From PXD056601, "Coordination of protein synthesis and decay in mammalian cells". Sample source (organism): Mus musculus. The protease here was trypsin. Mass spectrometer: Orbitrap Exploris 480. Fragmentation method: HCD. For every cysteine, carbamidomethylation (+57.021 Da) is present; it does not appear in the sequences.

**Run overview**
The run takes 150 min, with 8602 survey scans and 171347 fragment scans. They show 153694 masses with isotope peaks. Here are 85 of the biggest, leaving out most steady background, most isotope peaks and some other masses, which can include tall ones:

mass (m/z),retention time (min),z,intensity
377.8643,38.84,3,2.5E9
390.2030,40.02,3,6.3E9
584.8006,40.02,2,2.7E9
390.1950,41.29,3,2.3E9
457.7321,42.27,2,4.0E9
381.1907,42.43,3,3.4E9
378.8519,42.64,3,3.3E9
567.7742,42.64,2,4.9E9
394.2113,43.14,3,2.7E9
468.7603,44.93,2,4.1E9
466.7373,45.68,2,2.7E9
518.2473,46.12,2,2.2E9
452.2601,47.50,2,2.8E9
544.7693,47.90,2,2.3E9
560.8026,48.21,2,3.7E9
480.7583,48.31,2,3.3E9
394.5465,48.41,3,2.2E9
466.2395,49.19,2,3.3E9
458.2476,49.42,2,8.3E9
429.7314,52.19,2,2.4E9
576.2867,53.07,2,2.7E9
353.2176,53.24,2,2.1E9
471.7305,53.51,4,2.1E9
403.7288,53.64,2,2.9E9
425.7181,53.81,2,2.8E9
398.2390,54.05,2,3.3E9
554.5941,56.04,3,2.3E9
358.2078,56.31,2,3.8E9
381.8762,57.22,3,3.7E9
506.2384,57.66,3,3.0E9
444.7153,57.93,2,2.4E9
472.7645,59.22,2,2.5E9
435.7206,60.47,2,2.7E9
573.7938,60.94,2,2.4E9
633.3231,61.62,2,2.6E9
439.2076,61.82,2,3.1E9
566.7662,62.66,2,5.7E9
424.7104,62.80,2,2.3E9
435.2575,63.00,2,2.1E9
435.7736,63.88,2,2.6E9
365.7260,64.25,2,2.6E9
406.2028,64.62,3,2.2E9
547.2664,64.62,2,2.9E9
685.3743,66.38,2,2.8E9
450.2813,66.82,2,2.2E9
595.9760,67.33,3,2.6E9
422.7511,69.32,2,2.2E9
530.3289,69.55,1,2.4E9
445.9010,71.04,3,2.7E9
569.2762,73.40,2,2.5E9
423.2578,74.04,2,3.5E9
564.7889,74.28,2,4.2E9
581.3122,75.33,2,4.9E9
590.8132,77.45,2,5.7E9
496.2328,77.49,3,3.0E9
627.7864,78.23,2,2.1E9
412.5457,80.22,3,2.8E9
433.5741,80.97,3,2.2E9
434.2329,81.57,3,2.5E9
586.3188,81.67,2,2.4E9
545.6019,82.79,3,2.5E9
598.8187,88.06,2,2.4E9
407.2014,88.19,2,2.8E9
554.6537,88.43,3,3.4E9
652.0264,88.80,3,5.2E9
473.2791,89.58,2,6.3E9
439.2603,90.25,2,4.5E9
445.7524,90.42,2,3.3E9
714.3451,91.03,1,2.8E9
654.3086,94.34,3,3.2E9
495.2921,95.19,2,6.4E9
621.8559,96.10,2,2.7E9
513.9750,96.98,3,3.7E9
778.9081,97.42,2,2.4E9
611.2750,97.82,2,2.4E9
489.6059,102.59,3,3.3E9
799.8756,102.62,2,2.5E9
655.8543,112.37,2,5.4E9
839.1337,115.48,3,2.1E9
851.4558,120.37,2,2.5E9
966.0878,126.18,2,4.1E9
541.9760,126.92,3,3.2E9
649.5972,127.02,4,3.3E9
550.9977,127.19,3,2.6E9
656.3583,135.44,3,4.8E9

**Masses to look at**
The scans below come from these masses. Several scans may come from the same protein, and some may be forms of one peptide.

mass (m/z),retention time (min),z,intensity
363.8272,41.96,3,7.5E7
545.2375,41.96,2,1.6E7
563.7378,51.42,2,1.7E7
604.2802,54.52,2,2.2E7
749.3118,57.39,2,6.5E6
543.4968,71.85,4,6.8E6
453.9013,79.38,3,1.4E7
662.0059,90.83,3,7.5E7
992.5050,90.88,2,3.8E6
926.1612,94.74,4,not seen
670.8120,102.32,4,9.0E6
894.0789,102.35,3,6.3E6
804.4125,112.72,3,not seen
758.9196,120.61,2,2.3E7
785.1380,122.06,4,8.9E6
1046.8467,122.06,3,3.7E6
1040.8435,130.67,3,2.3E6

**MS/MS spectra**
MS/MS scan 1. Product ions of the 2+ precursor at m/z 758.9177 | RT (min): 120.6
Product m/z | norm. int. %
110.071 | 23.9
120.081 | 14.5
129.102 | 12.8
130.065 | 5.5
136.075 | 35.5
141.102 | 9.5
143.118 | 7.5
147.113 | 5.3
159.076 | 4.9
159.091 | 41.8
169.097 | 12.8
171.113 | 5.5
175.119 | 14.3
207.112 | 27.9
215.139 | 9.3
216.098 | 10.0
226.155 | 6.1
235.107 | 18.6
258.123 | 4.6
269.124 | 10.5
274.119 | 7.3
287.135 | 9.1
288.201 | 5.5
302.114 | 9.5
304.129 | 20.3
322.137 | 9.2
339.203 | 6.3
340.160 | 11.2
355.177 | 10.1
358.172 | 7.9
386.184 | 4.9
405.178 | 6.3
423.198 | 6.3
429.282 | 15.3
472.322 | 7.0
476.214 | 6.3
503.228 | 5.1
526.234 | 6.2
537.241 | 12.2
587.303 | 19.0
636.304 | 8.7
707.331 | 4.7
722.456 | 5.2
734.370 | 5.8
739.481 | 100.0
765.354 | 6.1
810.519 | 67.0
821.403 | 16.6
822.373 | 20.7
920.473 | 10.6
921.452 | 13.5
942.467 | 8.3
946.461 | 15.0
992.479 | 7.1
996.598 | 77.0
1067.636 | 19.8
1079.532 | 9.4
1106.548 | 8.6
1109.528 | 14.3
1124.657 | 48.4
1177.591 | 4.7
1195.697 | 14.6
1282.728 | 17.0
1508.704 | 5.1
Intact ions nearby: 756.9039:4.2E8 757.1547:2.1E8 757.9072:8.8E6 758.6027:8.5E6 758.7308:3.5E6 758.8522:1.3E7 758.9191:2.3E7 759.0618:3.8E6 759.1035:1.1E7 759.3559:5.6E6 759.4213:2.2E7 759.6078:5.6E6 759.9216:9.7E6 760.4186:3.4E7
Peaks accounted for:
- y1, 175.119
- y2, 288.201
- y4, 472.322
- y7, 739.481
- y8, 810.519
- y9, 996.598
- y10, 1067.636
- y11, 1124.657
- y12, 1195.697
- y13, 1282.728
- b2, 235.107
- b3, 322.137
- y7-17, 722.456
- b3-18, 304.129
- b6-18, 503.228
- a2, 207.112
- internal AP-28, 141.102
- internal AV-28, 143.118
- internal SA, 159.076
- internal AP, 169.097
- internal AV, 171.113
- internal SAG, 216.098
- internal AW, 258.123
- internal SAGA, 287.135
- internal APAV, 339.203
- internal WAP, 355.177
- internal AGAW, 386.184
- immonium Y, 136.075
- immonium W, 159.091
Possible sequences:
  AYSAGAWAPAVALLR [99%]
Likely also present: DGIHNVEGVAVDWMGDNLYWTDDGPKK/4 at m/z 758.60, with y1 147.113, b4 423.198, y4 429.282, b5 537.241, b7 765.354, b8 822.373, y8 946.461, b10 992.479, y9 1109.528, y13 1508.704

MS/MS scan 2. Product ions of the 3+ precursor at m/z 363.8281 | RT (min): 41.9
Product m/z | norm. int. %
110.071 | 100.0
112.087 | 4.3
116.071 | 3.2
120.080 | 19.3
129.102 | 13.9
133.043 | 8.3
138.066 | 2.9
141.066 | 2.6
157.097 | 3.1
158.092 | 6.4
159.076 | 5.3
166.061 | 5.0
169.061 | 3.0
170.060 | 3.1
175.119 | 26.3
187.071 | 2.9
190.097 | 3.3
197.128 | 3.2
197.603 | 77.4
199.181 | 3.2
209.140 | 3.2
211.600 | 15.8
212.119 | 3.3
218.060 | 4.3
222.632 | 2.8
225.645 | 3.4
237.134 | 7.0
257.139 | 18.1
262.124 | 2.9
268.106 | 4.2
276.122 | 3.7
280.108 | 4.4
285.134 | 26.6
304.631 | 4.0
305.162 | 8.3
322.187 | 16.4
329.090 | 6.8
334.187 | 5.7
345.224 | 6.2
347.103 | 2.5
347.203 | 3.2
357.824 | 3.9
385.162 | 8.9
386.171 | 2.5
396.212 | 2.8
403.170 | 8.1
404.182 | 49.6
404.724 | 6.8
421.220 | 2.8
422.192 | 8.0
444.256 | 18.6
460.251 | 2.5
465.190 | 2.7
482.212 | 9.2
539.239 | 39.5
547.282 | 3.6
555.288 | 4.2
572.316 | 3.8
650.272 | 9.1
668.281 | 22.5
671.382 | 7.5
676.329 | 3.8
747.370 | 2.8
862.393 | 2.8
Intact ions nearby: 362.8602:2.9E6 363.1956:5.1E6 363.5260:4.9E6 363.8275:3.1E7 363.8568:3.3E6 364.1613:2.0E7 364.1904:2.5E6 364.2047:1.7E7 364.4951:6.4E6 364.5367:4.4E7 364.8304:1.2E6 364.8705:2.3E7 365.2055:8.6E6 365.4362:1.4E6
Peaks accounted for:
- y1, 175.119
- y2, 322.187
- y3, 482.212
- y4, 539.239
- y5, 668.281
- y6(2+), 403.170
- b2, 285.134
- b3, 422.192
- b3(2+), 211.600
- b4(2+), 276.122
- b5(2+), 304.631
- y1-17, 158.092
- y2-17, 305.162
- y3-17, 465.190
- y5-18, 650.272
- b3-18, 404.182
- a2, 257.139
- parent-18(3+), 357.824
- internal EG-28, 159.076
- internal EG-18, 169.061
- internal EG, 187.071
- internal GC, 218.060
- internal EGC-18, 329.090
- internal EGC, 347.103
- immonium H, 110.071
- immonium R-17, 112.087
- immonium F, 120.080
- immonium C(cam), 133.043
Possible sequences:
  HFHEGCFR [99%]

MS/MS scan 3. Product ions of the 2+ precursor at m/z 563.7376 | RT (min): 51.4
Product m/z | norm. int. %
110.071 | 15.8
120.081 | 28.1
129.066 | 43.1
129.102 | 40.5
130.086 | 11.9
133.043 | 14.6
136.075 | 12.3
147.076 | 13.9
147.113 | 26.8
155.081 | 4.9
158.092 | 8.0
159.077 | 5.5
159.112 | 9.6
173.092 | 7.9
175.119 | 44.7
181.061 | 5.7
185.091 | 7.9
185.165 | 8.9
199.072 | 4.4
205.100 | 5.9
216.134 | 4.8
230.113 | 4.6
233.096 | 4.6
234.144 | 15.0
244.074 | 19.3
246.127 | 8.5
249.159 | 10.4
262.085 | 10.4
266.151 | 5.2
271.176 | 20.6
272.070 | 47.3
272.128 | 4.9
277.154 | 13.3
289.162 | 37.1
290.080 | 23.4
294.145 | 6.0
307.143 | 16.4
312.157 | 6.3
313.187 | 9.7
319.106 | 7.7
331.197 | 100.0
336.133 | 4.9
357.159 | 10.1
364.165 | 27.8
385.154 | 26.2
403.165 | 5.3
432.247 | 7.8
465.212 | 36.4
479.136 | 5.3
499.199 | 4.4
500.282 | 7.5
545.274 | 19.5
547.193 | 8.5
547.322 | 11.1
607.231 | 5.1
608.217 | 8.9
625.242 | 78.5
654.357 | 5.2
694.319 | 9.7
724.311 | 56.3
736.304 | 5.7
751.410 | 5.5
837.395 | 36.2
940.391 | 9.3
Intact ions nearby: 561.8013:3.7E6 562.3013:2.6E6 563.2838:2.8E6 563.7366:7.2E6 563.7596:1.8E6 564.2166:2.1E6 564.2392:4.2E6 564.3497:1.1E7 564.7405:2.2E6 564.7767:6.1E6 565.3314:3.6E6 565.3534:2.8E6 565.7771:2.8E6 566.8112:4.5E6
Peaks accounted for:
- y1, 147.113
- y2, 307.143
- y3, 364.165
- y4, 465.212
- y5, 625.242
- y6, 724.311
- y7, 837.395
- b2, 290.080
- b3, 403.165
- y1-18, 129.102
- y1-17, 130.086
- y5-18, 607.231
- y5-17, 608.217
- b2-18, 272.070
- b3-18, 385.154
- a2, 262.085
- internal CTG, 319.106
- internal CTGC, 479.136
- immonium C(cam), 133.043
Possible sequences:
  ECLVCTGCK [99%]

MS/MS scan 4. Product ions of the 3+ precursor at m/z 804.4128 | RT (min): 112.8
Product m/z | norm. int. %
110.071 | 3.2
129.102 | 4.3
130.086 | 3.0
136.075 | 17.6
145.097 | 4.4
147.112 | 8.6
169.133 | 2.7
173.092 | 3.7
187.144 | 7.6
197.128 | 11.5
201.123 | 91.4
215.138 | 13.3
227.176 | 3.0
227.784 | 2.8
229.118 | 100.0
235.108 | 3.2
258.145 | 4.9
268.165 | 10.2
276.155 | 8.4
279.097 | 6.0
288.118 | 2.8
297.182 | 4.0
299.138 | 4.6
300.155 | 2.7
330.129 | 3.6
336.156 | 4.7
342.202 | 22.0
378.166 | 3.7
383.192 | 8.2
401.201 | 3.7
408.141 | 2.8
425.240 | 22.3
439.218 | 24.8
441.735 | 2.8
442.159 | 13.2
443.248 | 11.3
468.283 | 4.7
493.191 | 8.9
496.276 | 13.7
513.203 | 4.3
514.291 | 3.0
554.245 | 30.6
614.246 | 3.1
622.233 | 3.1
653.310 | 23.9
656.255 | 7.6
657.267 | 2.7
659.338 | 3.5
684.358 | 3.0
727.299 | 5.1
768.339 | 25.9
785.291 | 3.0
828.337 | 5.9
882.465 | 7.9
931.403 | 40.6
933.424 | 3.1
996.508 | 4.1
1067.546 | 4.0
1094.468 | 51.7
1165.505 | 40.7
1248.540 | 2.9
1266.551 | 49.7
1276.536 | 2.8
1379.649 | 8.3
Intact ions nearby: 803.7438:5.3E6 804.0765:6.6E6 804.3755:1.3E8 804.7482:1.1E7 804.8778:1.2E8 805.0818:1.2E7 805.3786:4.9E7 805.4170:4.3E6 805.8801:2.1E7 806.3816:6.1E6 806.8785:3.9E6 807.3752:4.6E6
Peaks accounted for:
- y5, 684.358
- y7, 882.465
- y7(2+), 441.735
- y8, 996.508
- y9, 1067.546
- b2, 229.118
- b3, 342.202
- a2, 201.123
- internal DLA, 300.155
- immonium H, 110.071
Possible sequences:
  LDLAASAAHTFFVANPTHLQMR [90%]
Likely also present: DLLTAYYDVDYEK/2 at m/z 804.38, with y1 147.112, y2 276.155, y3 439.218, b4 443.248, b5 514.291, y4 554.245, y5 653.310, y6 768.339, y7 931.403, y8 1094.468, y9 1165.505, y10 1266.551

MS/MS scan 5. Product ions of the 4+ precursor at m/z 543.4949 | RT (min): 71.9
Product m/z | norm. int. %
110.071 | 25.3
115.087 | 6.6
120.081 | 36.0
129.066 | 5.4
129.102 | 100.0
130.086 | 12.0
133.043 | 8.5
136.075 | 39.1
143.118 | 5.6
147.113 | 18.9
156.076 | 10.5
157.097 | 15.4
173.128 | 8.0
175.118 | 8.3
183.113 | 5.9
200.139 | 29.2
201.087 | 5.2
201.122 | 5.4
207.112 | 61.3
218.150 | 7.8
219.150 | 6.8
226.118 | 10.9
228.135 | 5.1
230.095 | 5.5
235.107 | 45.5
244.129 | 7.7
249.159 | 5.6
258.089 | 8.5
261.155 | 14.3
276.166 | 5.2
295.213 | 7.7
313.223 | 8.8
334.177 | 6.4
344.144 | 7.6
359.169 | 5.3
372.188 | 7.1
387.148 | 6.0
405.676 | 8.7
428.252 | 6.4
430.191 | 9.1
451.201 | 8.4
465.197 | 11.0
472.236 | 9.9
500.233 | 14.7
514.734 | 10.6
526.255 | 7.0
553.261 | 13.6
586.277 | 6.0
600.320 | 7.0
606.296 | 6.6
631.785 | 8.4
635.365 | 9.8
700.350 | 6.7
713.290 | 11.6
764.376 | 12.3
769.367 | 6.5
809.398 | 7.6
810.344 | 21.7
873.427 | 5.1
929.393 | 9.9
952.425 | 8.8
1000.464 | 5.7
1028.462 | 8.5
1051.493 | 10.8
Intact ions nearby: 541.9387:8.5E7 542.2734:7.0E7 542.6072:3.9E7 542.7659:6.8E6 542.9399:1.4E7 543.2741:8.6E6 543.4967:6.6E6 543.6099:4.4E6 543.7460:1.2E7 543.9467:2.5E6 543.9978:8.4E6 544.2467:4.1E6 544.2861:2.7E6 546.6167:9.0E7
Peaks accounted for:
- y1, 147.113
- y2, 261.155
- y4, 553.261
- y5, 713.290
- y6, 810.344
- y6(2+), 405.676
- b2, 235.107
- b3, 334.177
- b11(2+), 631.785
- y1-18, 129.102
- y1-17, 130.086
- y2-17, 244.129
- y3-18, 372.188
- a2, 207.112
- internal GA, 129.066
- internal PC-28, 230.095
- internal PC, 258.089
- internal PDKGAH, 606.296
- immonium H, 110.071
- immonium F, 120.081
- immonium C(cam), 133.043
- immonium Y, 136.075
Possible sequences:
  SFVPDKGAHYCVPCYENK [90%]

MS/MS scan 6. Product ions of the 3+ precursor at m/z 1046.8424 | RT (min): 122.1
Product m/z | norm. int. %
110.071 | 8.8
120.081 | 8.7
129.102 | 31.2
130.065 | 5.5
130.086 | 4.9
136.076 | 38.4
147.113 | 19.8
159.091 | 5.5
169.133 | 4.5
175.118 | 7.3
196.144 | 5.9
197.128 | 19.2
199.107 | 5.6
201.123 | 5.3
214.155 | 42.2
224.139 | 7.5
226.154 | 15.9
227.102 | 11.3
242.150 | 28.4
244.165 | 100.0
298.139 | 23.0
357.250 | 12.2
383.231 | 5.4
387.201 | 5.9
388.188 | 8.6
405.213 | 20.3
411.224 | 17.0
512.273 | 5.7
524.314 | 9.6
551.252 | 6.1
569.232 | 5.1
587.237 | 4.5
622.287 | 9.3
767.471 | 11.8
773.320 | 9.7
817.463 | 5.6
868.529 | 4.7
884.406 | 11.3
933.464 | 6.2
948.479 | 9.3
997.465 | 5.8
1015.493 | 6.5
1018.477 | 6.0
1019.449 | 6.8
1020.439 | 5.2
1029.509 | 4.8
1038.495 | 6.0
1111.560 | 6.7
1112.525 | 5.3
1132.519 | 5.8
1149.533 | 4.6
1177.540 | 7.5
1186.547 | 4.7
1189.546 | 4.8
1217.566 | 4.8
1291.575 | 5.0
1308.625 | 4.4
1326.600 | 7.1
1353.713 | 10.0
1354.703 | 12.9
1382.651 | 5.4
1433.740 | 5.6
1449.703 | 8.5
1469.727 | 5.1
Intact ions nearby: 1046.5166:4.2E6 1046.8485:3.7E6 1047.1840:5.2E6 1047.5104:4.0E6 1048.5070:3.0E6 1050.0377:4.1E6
Peaks accounted for:
- y1, 147.113
- y2, 244.165
- y3, 357.250
- y7, 767.471
- y12, 1353.713
- b2, 242.150
- b3, 405.213
- b9, 1149.533
- y1-18, 129.102
- y1-17, 130.086
- y2-18, 226.154
- y20-17(2+), 1111.560
- b2-18, 224.139
- b3-18, 387.201
- b3-17, 388.188
- b4-17, 551.252
- b5-17, 622.287
- b9-17, 1132.519
- b10-17, 1189.546
- b15-17(2+), 884.406
- b20-17(2+), 1177.540
- b24-17(2+), 1382.651
- a2, 214.155
- internal TP, 199.107
- internal PE, 227.102
- internal PEA, 298.139
- internal PEAL, 411.224
- immonium H, 110.071
- immonium F, 120.081
- immonium Y, 136.076
- immonium W, 159.091
Possible sequences:
  QLYYAMEHLGTSFKDPDSWTPEALIPK picked at isotope +1 [90%]

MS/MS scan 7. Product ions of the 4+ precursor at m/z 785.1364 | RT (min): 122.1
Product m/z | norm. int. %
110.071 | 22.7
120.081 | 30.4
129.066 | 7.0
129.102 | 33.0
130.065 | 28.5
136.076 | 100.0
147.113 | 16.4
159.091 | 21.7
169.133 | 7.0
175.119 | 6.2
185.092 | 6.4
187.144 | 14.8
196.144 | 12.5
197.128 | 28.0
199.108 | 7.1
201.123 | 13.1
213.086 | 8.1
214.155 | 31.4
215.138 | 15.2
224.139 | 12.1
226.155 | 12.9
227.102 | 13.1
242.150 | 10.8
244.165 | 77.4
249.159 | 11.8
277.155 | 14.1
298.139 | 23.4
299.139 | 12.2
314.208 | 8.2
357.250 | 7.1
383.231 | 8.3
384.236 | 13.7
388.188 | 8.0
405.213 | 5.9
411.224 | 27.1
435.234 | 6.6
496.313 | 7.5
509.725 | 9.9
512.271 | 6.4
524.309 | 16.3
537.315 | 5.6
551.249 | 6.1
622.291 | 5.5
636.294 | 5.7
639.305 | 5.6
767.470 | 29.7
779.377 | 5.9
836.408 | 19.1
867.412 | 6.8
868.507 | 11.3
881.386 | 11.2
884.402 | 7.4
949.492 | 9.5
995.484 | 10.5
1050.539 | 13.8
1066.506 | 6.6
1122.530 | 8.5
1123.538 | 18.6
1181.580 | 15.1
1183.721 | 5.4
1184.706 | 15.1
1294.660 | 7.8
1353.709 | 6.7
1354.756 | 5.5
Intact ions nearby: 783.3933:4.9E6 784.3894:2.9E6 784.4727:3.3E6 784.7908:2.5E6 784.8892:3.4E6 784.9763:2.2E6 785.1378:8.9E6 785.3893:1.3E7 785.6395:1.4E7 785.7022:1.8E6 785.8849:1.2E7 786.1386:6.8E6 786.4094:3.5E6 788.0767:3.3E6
Peaks accounted for:
- y1, 147.113
- y2, 244.165
- y3, 357.250
- y7, 767.470
- y7(2+), 384.236
- y8, 868.507
- y12, 1353.709
- b2, 242.150
- b3, 405.213
- y1-18, 129.102
- y2-18, 226.155
- b2-18, 224.139
- b3-17, 388.188
- b4-17, 551.249
- b5-17, 622.291
- b7-18, 881.386
- b8-18(2+), 509.725
- b15-17(2+), 884.402
- a2, 214.155
- internal DP-28, 185.092
- internal TP, 199.108
- internal DP, 213.086
- internal PE, 227.102
- internal PEA, 298.139
- internal PEAL, 411.224
- internal PEALI, 524.309
- immonium H, 110.071
- immonium F, 120.081
- immonium Y, 136.076
- immonium W, 159.091
Possible sequences:
  QLYYAMEHLGTSFKDPDSWTPEALIPK [90%]
Likely also present: LYIMTLGCLAPYR/2 at m/z 785.91, with y1 175.119, b2 277.155, y3 435.234, y7 836.408, y8 949.492, y9 1050.539, y10 1181.580, y11 1294.660

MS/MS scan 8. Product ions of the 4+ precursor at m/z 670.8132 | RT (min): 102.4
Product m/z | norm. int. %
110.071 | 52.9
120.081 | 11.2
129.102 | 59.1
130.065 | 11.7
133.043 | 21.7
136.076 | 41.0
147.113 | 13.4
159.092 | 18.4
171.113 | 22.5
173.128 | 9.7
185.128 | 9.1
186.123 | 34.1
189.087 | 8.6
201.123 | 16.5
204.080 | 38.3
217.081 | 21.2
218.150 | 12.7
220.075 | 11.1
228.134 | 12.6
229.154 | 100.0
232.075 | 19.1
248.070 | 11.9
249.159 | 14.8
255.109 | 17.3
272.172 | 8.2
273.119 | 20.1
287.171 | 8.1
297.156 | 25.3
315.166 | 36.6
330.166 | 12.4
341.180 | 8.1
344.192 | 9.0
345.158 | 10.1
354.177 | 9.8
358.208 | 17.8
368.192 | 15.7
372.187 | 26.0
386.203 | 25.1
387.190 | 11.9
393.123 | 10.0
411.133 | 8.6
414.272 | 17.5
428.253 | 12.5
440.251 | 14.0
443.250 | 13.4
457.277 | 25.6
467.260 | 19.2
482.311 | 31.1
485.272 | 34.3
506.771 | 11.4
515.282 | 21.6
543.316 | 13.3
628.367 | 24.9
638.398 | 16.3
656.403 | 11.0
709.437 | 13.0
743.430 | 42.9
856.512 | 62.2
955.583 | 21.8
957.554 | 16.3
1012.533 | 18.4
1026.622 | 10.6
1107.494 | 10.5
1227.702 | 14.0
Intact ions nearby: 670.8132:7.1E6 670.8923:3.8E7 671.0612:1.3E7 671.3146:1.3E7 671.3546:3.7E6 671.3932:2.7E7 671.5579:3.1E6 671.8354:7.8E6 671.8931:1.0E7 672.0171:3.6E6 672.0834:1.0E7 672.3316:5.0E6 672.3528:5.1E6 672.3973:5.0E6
Peaks accounted for:
- y1, 147.113
- y2, 218.150
- y9, 1107.494
- b2, 232.075
- b3, 345.158
- y1-18, 129.102
- y2-17, 201.123
- y3-17, 330.166
- a1, 133.043
- a2, 204.080
- immonium H, 110.071
- immonium W, 159.092
Possible sequences:
  CALALWHTWAPEHSEQEWTEAK [60%]
Likely also present: LGGSAVISLEGKPL/2 at m/z 670.89, with b2 171.113, b3 228.134, y2 229.154, b4 315.166, b5 386.203, y4 414.272, b6 485.272, y5 543.316, y7 743.430, y8 856.512, y9 955.583, y10 1026.622

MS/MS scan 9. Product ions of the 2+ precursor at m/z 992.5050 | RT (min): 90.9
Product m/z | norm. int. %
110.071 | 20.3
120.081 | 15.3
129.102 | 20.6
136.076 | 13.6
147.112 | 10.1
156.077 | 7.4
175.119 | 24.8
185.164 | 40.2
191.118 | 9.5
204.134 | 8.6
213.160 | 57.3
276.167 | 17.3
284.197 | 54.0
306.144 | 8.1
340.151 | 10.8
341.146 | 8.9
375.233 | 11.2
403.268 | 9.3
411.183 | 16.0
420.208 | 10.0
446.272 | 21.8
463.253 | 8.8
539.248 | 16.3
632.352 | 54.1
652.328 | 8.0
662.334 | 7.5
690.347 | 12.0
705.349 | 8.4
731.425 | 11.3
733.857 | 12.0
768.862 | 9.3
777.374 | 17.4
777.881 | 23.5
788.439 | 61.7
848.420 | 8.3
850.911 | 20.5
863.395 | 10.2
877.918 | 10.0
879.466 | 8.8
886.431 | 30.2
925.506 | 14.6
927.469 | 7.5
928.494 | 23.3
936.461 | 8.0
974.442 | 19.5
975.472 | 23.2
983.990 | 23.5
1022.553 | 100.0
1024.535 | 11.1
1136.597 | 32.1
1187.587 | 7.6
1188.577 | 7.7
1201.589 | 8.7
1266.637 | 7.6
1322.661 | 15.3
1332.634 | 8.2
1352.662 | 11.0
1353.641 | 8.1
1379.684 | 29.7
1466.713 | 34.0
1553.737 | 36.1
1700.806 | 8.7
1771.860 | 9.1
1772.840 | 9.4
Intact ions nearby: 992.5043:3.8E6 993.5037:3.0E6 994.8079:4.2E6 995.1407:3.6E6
Peaks accounted for:
- y1, 175.119
- y2, 276.167
- y3, 375.233
- y4, 446.272
- y5, 632.352
- y6, 731.425
- y7, 788.439
- y8, 925.506
- y9, 1022.553
- y10, 1136.597
- y12, 1322.661
- y13, 1379.684
- y13(2+), 690.347
- y14, 1466.713
- y14(2+), 733.857
- y15, 1553.737
- y15(2+), 777.374
- y16, 1700.806
- y16(2+), 850.911
- y17, 1771.860
- y17(2+), 886.431
- b2, 213.160
- b3, 284.197
- b9, 848.420
- b14, 1352.662
- y15-17(2+), 768.862
- y17-17(2+), 877.918
- a2, 185.164
- parent-17(2+), 983.990
- internal AFS, 306.144
- internal ENP, 341.146
- immonium H, 110.071
- immonium F, 120.081
- y15(2+) iso1, 777.881
Possible sequences:
  LVAFSSGGENPHGVWAVTR [99%]

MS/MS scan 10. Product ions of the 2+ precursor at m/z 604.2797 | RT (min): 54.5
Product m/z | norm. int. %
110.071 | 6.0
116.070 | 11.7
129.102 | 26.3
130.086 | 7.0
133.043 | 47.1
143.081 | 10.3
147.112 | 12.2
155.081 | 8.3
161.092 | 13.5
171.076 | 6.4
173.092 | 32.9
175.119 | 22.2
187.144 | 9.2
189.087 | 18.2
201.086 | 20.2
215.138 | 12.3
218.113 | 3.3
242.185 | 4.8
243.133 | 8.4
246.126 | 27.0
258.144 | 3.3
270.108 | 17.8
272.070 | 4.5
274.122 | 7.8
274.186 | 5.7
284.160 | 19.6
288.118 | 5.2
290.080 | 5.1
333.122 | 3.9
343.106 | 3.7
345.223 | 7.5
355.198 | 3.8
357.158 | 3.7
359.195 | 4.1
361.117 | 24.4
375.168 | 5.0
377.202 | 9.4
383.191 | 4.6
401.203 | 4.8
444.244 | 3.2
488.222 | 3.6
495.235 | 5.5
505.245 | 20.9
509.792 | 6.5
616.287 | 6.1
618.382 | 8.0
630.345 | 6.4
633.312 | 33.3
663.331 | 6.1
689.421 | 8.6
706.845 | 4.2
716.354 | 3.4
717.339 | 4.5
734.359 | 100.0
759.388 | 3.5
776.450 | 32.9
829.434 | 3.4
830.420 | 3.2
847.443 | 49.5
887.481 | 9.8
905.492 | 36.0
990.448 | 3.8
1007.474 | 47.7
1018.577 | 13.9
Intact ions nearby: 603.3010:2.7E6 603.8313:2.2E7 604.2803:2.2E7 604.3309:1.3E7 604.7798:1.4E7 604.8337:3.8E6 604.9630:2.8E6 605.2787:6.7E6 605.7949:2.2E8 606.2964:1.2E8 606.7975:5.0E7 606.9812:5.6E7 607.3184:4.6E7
Peaks accounted for:
- y1, 175.119
- y2, 274.186
- y3, 345.223
- y5, 633.312
- y6, 734.359
- y7, 847.443
- y8, 1007.474
- b2, 201.086
- b3, 361.117
- y5-17, 616.287
- y6-18, 716.354
- y6-17, 717.339
- y7-18, 829.434
- y7-17, 830.420
- y8-17, 990.448
- y8-18(2+), 495.235
- b3-18, 343.106
- a2, 173.092
- a3, 333.122
- internal LT-28, 187.144
- internal LT, 215.138
- internal CL-28, 246.126
- internal EC-18, 272.070
- internal CL, 274.122
- internal EC, 290.080
- internal CLT-18, 357.158
- internal CLT, 375.168
- immonium C(cam), 133.043
Possible sequences:
  AECLTQCAVR [99%]
Likely also present: STIESALKTEK/2 at m/z 603.83, with y1 147.112, b2 189.087, y3 377.202, y5 618.382, y6 689.421, y7 776.450, y8 905.492, y9 1018.577

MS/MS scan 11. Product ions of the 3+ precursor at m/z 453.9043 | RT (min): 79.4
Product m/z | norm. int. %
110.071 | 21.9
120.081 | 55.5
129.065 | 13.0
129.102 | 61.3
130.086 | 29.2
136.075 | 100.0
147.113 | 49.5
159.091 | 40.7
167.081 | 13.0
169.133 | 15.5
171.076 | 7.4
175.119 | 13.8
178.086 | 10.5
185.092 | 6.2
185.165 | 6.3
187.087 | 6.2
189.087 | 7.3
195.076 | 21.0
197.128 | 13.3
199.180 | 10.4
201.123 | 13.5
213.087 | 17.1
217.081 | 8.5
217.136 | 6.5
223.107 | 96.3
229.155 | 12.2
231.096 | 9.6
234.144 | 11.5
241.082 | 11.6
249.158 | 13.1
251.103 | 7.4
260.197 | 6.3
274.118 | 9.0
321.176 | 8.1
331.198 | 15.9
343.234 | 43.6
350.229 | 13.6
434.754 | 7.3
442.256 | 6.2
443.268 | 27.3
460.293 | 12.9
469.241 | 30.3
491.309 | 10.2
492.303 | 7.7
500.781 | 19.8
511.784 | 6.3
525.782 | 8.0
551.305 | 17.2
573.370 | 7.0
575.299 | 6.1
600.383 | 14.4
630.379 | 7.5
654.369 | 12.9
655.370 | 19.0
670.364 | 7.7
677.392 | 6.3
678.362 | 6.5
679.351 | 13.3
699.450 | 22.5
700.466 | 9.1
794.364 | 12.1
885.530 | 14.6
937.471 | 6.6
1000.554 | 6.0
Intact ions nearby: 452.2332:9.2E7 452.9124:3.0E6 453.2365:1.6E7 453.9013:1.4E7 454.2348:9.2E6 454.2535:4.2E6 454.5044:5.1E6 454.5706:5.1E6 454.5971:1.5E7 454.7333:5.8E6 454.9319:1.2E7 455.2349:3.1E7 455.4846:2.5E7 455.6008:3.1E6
Peaks accounted for:
- y1, 147.113
- y2, 234.144
- y3, 331.198
- y5, 600.383
- y6, 699.450
- y6(2+), 350.229
- y7, 885.530
- y7(2+), 443.268
- y8, 1000.554
- y8(2+), 500.781
- y9(2+), 551.305
- y1-18, 129.102
- y1-17, 130.086
- y7-17(2+), 434.754
- b2-18, 241.082
- a2, 231.096
- internal WVR, 442.256
- immonium W, 159.091
Possible sequences:
  EETDWVRLPSK [99%]

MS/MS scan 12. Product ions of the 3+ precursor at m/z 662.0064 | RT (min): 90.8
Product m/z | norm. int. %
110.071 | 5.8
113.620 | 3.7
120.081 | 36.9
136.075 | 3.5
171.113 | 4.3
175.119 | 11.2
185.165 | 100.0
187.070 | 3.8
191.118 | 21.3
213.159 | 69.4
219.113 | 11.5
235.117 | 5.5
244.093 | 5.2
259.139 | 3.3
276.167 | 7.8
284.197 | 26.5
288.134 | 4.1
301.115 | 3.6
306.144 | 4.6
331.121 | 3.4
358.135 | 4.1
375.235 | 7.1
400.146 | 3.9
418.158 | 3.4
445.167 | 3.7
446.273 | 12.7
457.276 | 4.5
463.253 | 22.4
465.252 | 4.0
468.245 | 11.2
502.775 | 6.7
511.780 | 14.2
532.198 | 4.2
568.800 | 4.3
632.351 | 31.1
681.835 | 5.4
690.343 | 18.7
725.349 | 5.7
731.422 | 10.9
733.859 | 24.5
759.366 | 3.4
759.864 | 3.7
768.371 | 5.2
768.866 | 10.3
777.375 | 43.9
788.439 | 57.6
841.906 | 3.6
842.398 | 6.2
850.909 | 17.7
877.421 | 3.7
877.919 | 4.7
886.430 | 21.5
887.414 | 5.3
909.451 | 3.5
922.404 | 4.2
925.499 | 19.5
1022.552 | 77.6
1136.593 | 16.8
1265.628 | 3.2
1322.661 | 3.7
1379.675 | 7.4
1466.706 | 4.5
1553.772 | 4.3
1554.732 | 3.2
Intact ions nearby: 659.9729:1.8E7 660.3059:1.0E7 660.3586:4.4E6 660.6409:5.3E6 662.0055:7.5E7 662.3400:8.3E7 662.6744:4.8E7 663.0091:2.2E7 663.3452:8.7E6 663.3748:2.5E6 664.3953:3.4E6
Same neutral mass as scan 9, in a different charge state and at about the same time. Shared peaks include scan 9's y12, y13, y13(2+), y14, y14(2+), y15(2+), y16(2+) and y17(2+).
Peaks accounted for:
- y1, 175.119
- y2, 276.167
- y3, 375.235
- y4, 446.273
- y5, 632.351
- y6, 731.422
- y7, 788.439
- y8, 925.499
- y8(2+), 463.253
- y9, 1022.552
- y9(2+), 511.780
- y10, 1136.593
- y10(2+), 568.800
- y11, 1265.628
- y12, 1322.661
- y13, 1379.675
- y13(2+), 690.343
- y14, 1466.706
- y14(2+), 733.859
- y15(2+), 777.375
- y16(2+), 850.909
- y17(2+), 886.430
- b2, 213.159
- b3, 284.197
- y2-17, 259.139
- y9-18(2+), 502.775
- y13-17(2+), 681.835
- y14-17(2+), 725.349
- y15-18(2+), 768.371
- y15-17(2+), 768.866
- y16-18(2+), 841.906
- y16-17(2+), 842.398
- y17-18(2+), 877.421
- y17-17(2+), 877.919
- a2, 185.165
- internal VA, 171.113
- internal GE, 187.070
- internal AF-28, 191.118
- internal AF, 219.113
- internal PH, 235.117
- internal EN, 244.093
- internal AFS-18, 288.134
- internal GEN, 301.115
- internal AFS, 306.144
- internal GGEN, 358.135
- immonium H, 110.071
- immonium F, 120.081
Possible sequences:
  LVAFSSGGENPHGVWAVTR [99%]

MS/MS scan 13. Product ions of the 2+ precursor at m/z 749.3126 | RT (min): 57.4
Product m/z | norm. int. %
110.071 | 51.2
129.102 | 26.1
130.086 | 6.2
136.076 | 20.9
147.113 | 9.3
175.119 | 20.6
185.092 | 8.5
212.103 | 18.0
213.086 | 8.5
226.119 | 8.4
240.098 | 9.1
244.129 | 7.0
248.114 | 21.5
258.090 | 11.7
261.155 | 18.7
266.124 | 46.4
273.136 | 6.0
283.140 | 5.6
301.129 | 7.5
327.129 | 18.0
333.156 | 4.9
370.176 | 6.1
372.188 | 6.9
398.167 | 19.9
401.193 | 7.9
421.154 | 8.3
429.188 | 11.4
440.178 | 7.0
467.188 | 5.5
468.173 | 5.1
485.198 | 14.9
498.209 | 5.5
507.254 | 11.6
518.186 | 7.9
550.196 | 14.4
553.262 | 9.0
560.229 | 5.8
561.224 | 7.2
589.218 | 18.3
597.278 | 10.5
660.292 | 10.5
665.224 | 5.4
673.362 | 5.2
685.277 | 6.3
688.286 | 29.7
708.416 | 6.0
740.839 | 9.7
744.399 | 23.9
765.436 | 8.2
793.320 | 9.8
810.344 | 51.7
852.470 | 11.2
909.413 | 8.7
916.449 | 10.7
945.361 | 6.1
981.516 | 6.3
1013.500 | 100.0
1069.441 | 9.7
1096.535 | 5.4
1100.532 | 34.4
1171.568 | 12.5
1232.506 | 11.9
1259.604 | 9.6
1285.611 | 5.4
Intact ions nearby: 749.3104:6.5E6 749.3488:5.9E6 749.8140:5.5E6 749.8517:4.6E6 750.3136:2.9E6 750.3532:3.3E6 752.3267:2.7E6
Relative to scan 5, the neutral mass is about 673.34 Da lighter. Recurring here: scan 5's y1, y2, y4 and y6.
Peaks accounted for:
- y1, 147.113
- y2, 261.155
- y4, 553.262
- y6, 810.344
- y7, 909.413
- y8, 1069.441
- y9, 1232.506
- b3, 266.124
- b4, 429.188
- b5, 589.218
- b6, 688.286
- b8, 945.361
- y1-18, 129.102
- y1-17, 130.086
- y2-17, 244.129
- y3-18, 372.188
- y6-17, 793.320
- b3-18, 248.114
- a4, 401.193
- a5, 561.224
- a6, 660.292
- internal PCY, 421.154
- internal PCYE, 550.196
- internal HYCV, 560.229
- immonium H, 110.071
- immonium Y, 136.076
Possible sequences:
  GAHYCVPCYENK [99%]
Likely also present: DPNASPGDAGEQAIR/2 at m/z 749.35, with y1 175.119, b2 213.086, b3 327.129, b4 398.167, b5 485.198, y6 673.362, y7 744.399, y9 916.449, y10 1013.500, y11 1100.532, y12 1171.568, y13 1285.611

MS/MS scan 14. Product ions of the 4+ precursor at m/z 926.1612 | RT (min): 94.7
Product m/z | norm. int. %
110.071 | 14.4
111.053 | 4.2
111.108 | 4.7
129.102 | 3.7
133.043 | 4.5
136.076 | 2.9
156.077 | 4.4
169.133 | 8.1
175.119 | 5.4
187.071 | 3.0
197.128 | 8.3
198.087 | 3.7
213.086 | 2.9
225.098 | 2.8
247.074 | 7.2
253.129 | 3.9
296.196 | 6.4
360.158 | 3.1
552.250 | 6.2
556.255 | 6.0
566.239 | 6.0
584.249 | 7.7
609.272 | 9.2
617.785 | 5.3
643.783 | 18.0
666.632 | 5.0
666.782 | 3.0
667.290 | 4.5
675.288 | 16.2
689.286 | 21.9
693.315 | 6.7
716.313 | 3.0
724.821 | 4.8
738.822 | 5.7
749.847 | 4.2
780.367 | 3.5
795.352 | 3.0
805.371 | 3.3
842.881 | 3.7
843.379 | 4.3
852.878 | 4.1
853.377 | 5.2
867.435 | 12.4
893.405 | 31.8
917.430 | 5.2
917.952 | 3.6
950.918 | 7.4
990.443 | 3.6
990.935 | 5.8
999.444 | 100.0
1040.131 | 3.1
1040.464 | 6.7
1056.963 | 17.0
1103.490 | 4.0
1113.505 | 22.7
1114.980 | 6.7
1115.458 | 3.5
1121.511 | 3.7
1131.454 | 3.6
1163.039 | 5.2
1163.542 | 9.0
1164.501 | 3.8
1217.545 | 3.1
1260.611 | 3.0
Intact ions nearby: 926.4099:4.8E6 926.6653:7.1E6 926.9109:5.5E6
Peaks accounted for:
- y1, 175.119
- y7, 867.435
- y11(2+), 749.847
- y13(2+), 842.881
- y14(2+), 893.405
- y15(2+), 950.918
- y16(2+), 999.444
- y16(3+), 666.632
- y17(2+), 1056.963
- y18(2+), 1113.505
- y19(2+), 1163.039
- y26(3+), 1040.131
- b2, 247.074
- b3, 360.158
- b5, 584.249
- b7, 780.367
- b8, 917.430
- b10, 1103.490
- b10(2+), 552.250
- b11, 1217.545
- b11(2+), 609.272
- b12(2+), 689.286
- b13(2+), 738.822
- b15(2+), 852.878
- y12-18(2+), 805.371
- y16-18(2+), 990.443
- y16-17(2+), 990.935
- b5-18, 566.239
- a5, 556.255
- internal PV-28, 169.133
- internal AD, 187.071
- internal PV, 197.128
- internal DP, 213.086
- internal SH, 225.098
- immonium H, 110.071
- immonium C(cam), 133.043
- immonium Y, 136.076
- y13(2+) iso1, 843.379
- b15(2+) iso1, 853.377
- y26(3+) iso1, 1040.464
- y19(2+) iso1, 1163.542
Possible sequences:
  MDLSHPVHADNCVLDPDTGECWREPPAYTYR [99%]

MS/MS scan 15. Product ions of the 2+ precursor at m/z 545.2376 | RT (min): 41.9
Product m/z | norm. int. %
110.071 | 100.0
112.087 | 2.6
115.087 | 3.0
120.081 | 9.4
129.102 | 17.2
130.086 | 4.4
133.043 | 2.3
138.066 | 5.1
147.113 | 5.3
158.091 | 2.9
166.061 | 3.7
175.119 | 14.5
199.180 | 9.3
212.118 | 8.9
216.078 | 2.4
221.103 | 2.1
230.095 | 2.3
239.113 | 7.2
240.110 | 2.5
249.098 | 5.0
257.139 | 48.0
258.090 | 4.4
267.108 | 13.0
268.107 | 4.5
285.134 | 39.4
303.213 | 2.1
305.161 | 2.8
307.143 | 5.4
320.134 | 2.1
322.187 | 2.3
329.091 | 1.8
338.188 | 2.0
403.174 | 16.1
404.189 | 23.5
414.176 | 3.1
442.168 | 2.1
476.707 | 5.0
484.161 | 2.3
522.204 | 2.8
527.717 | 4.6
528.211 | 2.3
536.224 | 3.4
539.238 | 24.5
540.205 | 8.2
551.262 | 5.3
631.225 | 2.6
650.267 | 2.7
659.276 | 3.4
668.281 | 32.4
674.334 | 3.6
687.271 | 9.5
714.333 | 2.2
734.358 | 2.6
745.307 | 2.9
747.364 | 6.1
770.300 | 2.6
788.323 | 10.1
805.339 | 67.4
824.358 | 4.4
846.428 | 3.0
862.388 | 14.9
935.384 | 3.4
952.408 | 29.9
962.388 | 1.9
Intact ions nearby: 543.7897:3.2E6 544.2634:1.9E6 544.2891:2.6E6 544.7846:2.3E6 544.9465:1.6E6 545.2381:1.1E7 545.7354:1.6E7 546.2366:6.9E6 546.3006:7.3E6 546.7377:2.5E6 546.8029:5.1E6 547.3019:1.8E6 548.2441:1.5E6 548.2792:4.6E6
Same neutral mass as scan 2, in a different charge state and at about the same time. The peaks in common include that scan's b2, y1, y2, y4, y5 and y6(2+).
Peaks accounted for:
- y1, 175.119
- y2, 322.187
- y4, 539.238
- y5, 668.281
- y6, 805.339
- y6(2+), 403.174
- y7, 952.408
- y7(2+), 476.707
- b2, 285.134
- y1-17, 158.091
- y2-17, 305.161
- y5-18, 650.267
- y7-17, 935.384
- a2, 257.139
- internal FHE, 414.176
- internal HEGC, 484.161
- immonium H, 110.071
- immonium R-17, 112.087
- immonium F, 120.081
- immonium C(cam), 133.043
Possible sequences:
  HFHEGCFR [99%]
Likely also present: HEASDFPCK/2 at m/z 545.73, with y1 147.113, b2 267.108, y2 307.143, b5 540.205, y4 551.262, b6 687.271, y7 824.358

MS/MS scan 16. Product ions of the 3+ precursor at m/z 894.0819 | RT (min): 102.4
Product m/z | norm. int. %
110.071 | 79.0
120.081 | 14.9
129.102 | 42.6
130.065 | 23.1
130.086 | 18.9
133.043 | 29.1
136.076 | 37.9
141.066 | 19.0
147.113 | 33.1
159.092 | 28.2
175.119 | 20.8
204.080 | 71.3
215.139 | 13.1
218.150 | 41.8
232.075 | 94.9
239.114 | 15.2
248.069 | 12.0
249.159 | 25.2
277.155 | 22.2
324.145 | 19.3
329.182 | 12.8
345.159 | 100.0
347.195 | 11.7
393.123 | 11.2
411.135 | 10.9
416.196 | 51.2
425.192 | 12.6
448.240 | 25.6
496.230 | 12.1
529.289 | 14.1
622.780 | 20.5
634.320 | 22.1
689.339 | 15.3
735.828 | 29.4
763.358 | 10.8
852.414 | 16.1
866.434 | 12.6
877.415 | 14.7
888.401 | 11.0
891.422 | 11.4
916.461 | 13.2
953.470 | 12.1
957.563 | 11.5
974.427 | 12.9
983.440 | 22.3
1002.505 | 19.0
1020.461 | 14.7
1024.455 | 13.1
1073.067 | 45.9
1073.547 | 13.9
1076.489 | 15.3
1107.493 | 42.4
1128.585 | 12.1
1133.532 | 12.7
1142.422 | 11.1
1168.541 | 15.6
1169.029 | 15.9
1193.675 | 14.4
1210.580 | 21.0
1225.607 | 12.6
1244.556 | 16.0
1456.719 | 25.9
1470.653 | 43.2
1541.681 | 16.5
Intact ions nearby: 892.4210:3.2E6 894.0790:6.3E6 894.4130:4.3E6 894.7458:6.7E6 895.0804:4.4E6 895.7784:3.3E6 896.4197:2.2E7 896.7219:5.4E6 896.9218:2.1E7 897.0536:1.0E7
Peaks accounted for:
- y1, 147.113
- y2, 218.150
- y3, 347.195
- y4, 448.240
- y5, 634.320
- y6, 763.358
- y7, 891.422
- y8, 1020.461
- y9, 1107.493
- y10, 1244.556
- y10(2+), 622.780
- y12, 1470.653
- y12(2+), 735.828
- y13, 1541.681
- y16(2+), 983.440
- y17(2+), 1076.489
- y19(2+), 1168.541
- b2, 232.075
- b3, 345.159
- b4, 416.196
- b7, 852.414
- b8, 953.470
- b10, 1210.580
- y1-18, 129.102
- y1-17, 130.086
- y3-18, 329.182
- y16-18(2+), 974.427
- a1, 133.043
- a2, 204.080
- parent-17(3+), 888.401
- internal HT, 239.114
- internal WH, 324.145
- internal WHT, 425.192
- internal HTWA, 496.230
- immonium H, 110.071
- immonium W, 159.092
Possible sequences:
  CALALWHTWAPEHSEQEWTEAK [99%]

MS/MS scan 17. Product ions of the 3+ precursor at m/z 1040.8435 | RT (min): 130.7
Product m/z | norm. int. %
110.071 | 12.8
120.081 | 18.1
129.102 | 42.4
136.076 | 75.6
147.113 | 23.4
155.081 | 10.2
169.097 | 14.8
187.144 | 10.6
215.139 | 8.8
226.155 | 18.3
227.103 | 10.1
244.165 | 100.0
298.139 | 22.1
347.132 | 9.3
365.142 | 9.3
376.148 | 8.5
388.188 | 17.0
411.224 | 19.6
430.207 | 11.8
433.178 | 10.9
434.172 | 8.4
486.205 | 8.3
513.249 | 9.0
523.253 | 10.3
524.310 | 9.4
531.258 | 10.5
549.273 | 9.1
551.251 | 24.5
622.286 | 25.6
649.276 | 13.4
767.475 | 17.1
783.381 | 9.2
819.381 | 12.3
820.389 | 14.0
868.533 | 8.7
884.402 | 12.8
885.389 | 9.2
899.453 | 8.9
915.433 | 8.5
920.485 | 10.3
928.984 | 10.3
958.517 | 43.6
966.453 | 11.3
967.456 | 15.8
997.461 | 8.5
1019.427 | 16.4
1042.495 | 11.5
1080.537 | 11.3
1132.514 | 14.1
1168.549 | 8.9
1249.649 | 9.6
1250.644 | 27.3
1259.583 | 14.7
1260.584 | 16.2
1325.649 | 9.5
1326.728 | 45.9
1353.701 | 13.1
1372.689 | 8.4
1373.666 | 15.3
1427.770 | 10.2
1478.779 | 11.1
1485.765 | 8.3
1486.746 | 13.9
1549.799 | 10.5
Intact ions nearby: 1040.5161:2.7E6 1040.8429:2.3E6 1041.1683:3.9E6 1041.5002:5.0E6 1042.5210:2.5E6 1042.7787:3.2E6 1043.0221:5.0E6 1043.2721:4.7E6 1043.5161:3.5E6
Relative to scan 7, the neutral mass is about 17.01 Da lighter. Recurring here: that scan's y1, y2 and y12.
Peaks accounted for:
- y1, 147.113
- y2, 244.165
- y12, 1353.701
- b3, 388.188
- b4, 551.251
- b5, 622.286
- b8, 1019.427
- b9, 1132.514
- b15(2+), 884.402
- y1-18, 129.102
- y2-18, 226.155
- a4, 523.253
- internal PEA, 298.139
- internal PEAL, 411.224
- internal PEALI, 524.310
- immonium H, 110.071
- immonium F, 120.081
- immonium Y, 136.076
Possible sequences:
  [-17.0265]-QLYYAMEHLGTSFKDPDSWTPEALIPK [90%]
Likely also present: GPYDVANLGLLFGLSENDGK/2 at m/z 1040.02, with b2 155.081, y6 649.276, y8 819.381, y9 966.453, y12 1249.649

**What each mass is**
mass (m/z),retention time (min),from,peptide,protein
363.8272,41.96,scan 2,HFHEGCFR,Fhl3
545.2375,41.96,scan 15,HFHEGCFR,Fhl3
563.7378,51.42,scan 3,ECLVCTGCK,Fhl3
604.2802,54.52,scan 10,AECLTQCAVR,P3h3
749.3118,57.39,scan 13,GAHYCVPCYENK,Fhl3
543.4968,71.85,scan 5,SFVPDKGAHYCVPCYENK,Fhl3
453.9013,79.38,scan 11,EETDWVRLPSK,Cnpy3
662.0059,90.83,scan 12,LVAFSSGGENPHGVWAVTR,P3h3
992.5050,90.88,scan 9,LVAFSSGGENPHGVWAVTR,P3h3
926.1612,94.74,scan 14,MDLSHPVHADNCVLDPDTGECWREPPAYTYR,P3h3
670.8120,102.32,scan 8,CALALWHTWAPEHSEQEWTEAK (uncertain),"P3h3, if the peptide is right"
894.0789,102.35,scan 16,CALALWHTWAPEHSEQEWTEAK,P3h3
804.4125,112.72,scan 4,LDLAASAAHTFFVANPTHLQMR,P3h3
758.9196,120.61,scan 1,AYSAGAWAPAVALLR,P3h3
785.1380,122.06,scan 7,QLYYAMEHLGTSFKDPDSWTPEALIPK,P3h3
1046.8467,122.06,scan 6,QLYYAMEHLGTSFKDPDSWTPEALIPK picked at isotope +1,P3h3
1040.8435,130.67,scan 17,[-17.0265]-QLYYAMEHLGTSFKDPDSWTPEALIPK,P3h3

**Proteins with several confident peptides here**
- Scans 1, 4, 6, 7, 9, 10, 12, 14, 16 and 17: 7 peptides of Prolyl 3-hydroxylase 3 (P3h3, Q8CG70). These scans cover residues 49-63, 120-129, 168-189, 385-411, 573-603, 641-659 and 663-684 of its 732 residues. Scan 8 may belong here too.
- Scans 2, 3, 5, 13 and 15: 4 peptides of Four and a half LIM domains protein 3 (Fhl3, Q9R059). These scans cover residues 60-67, 140-157 and 184-192 of its 289 residues.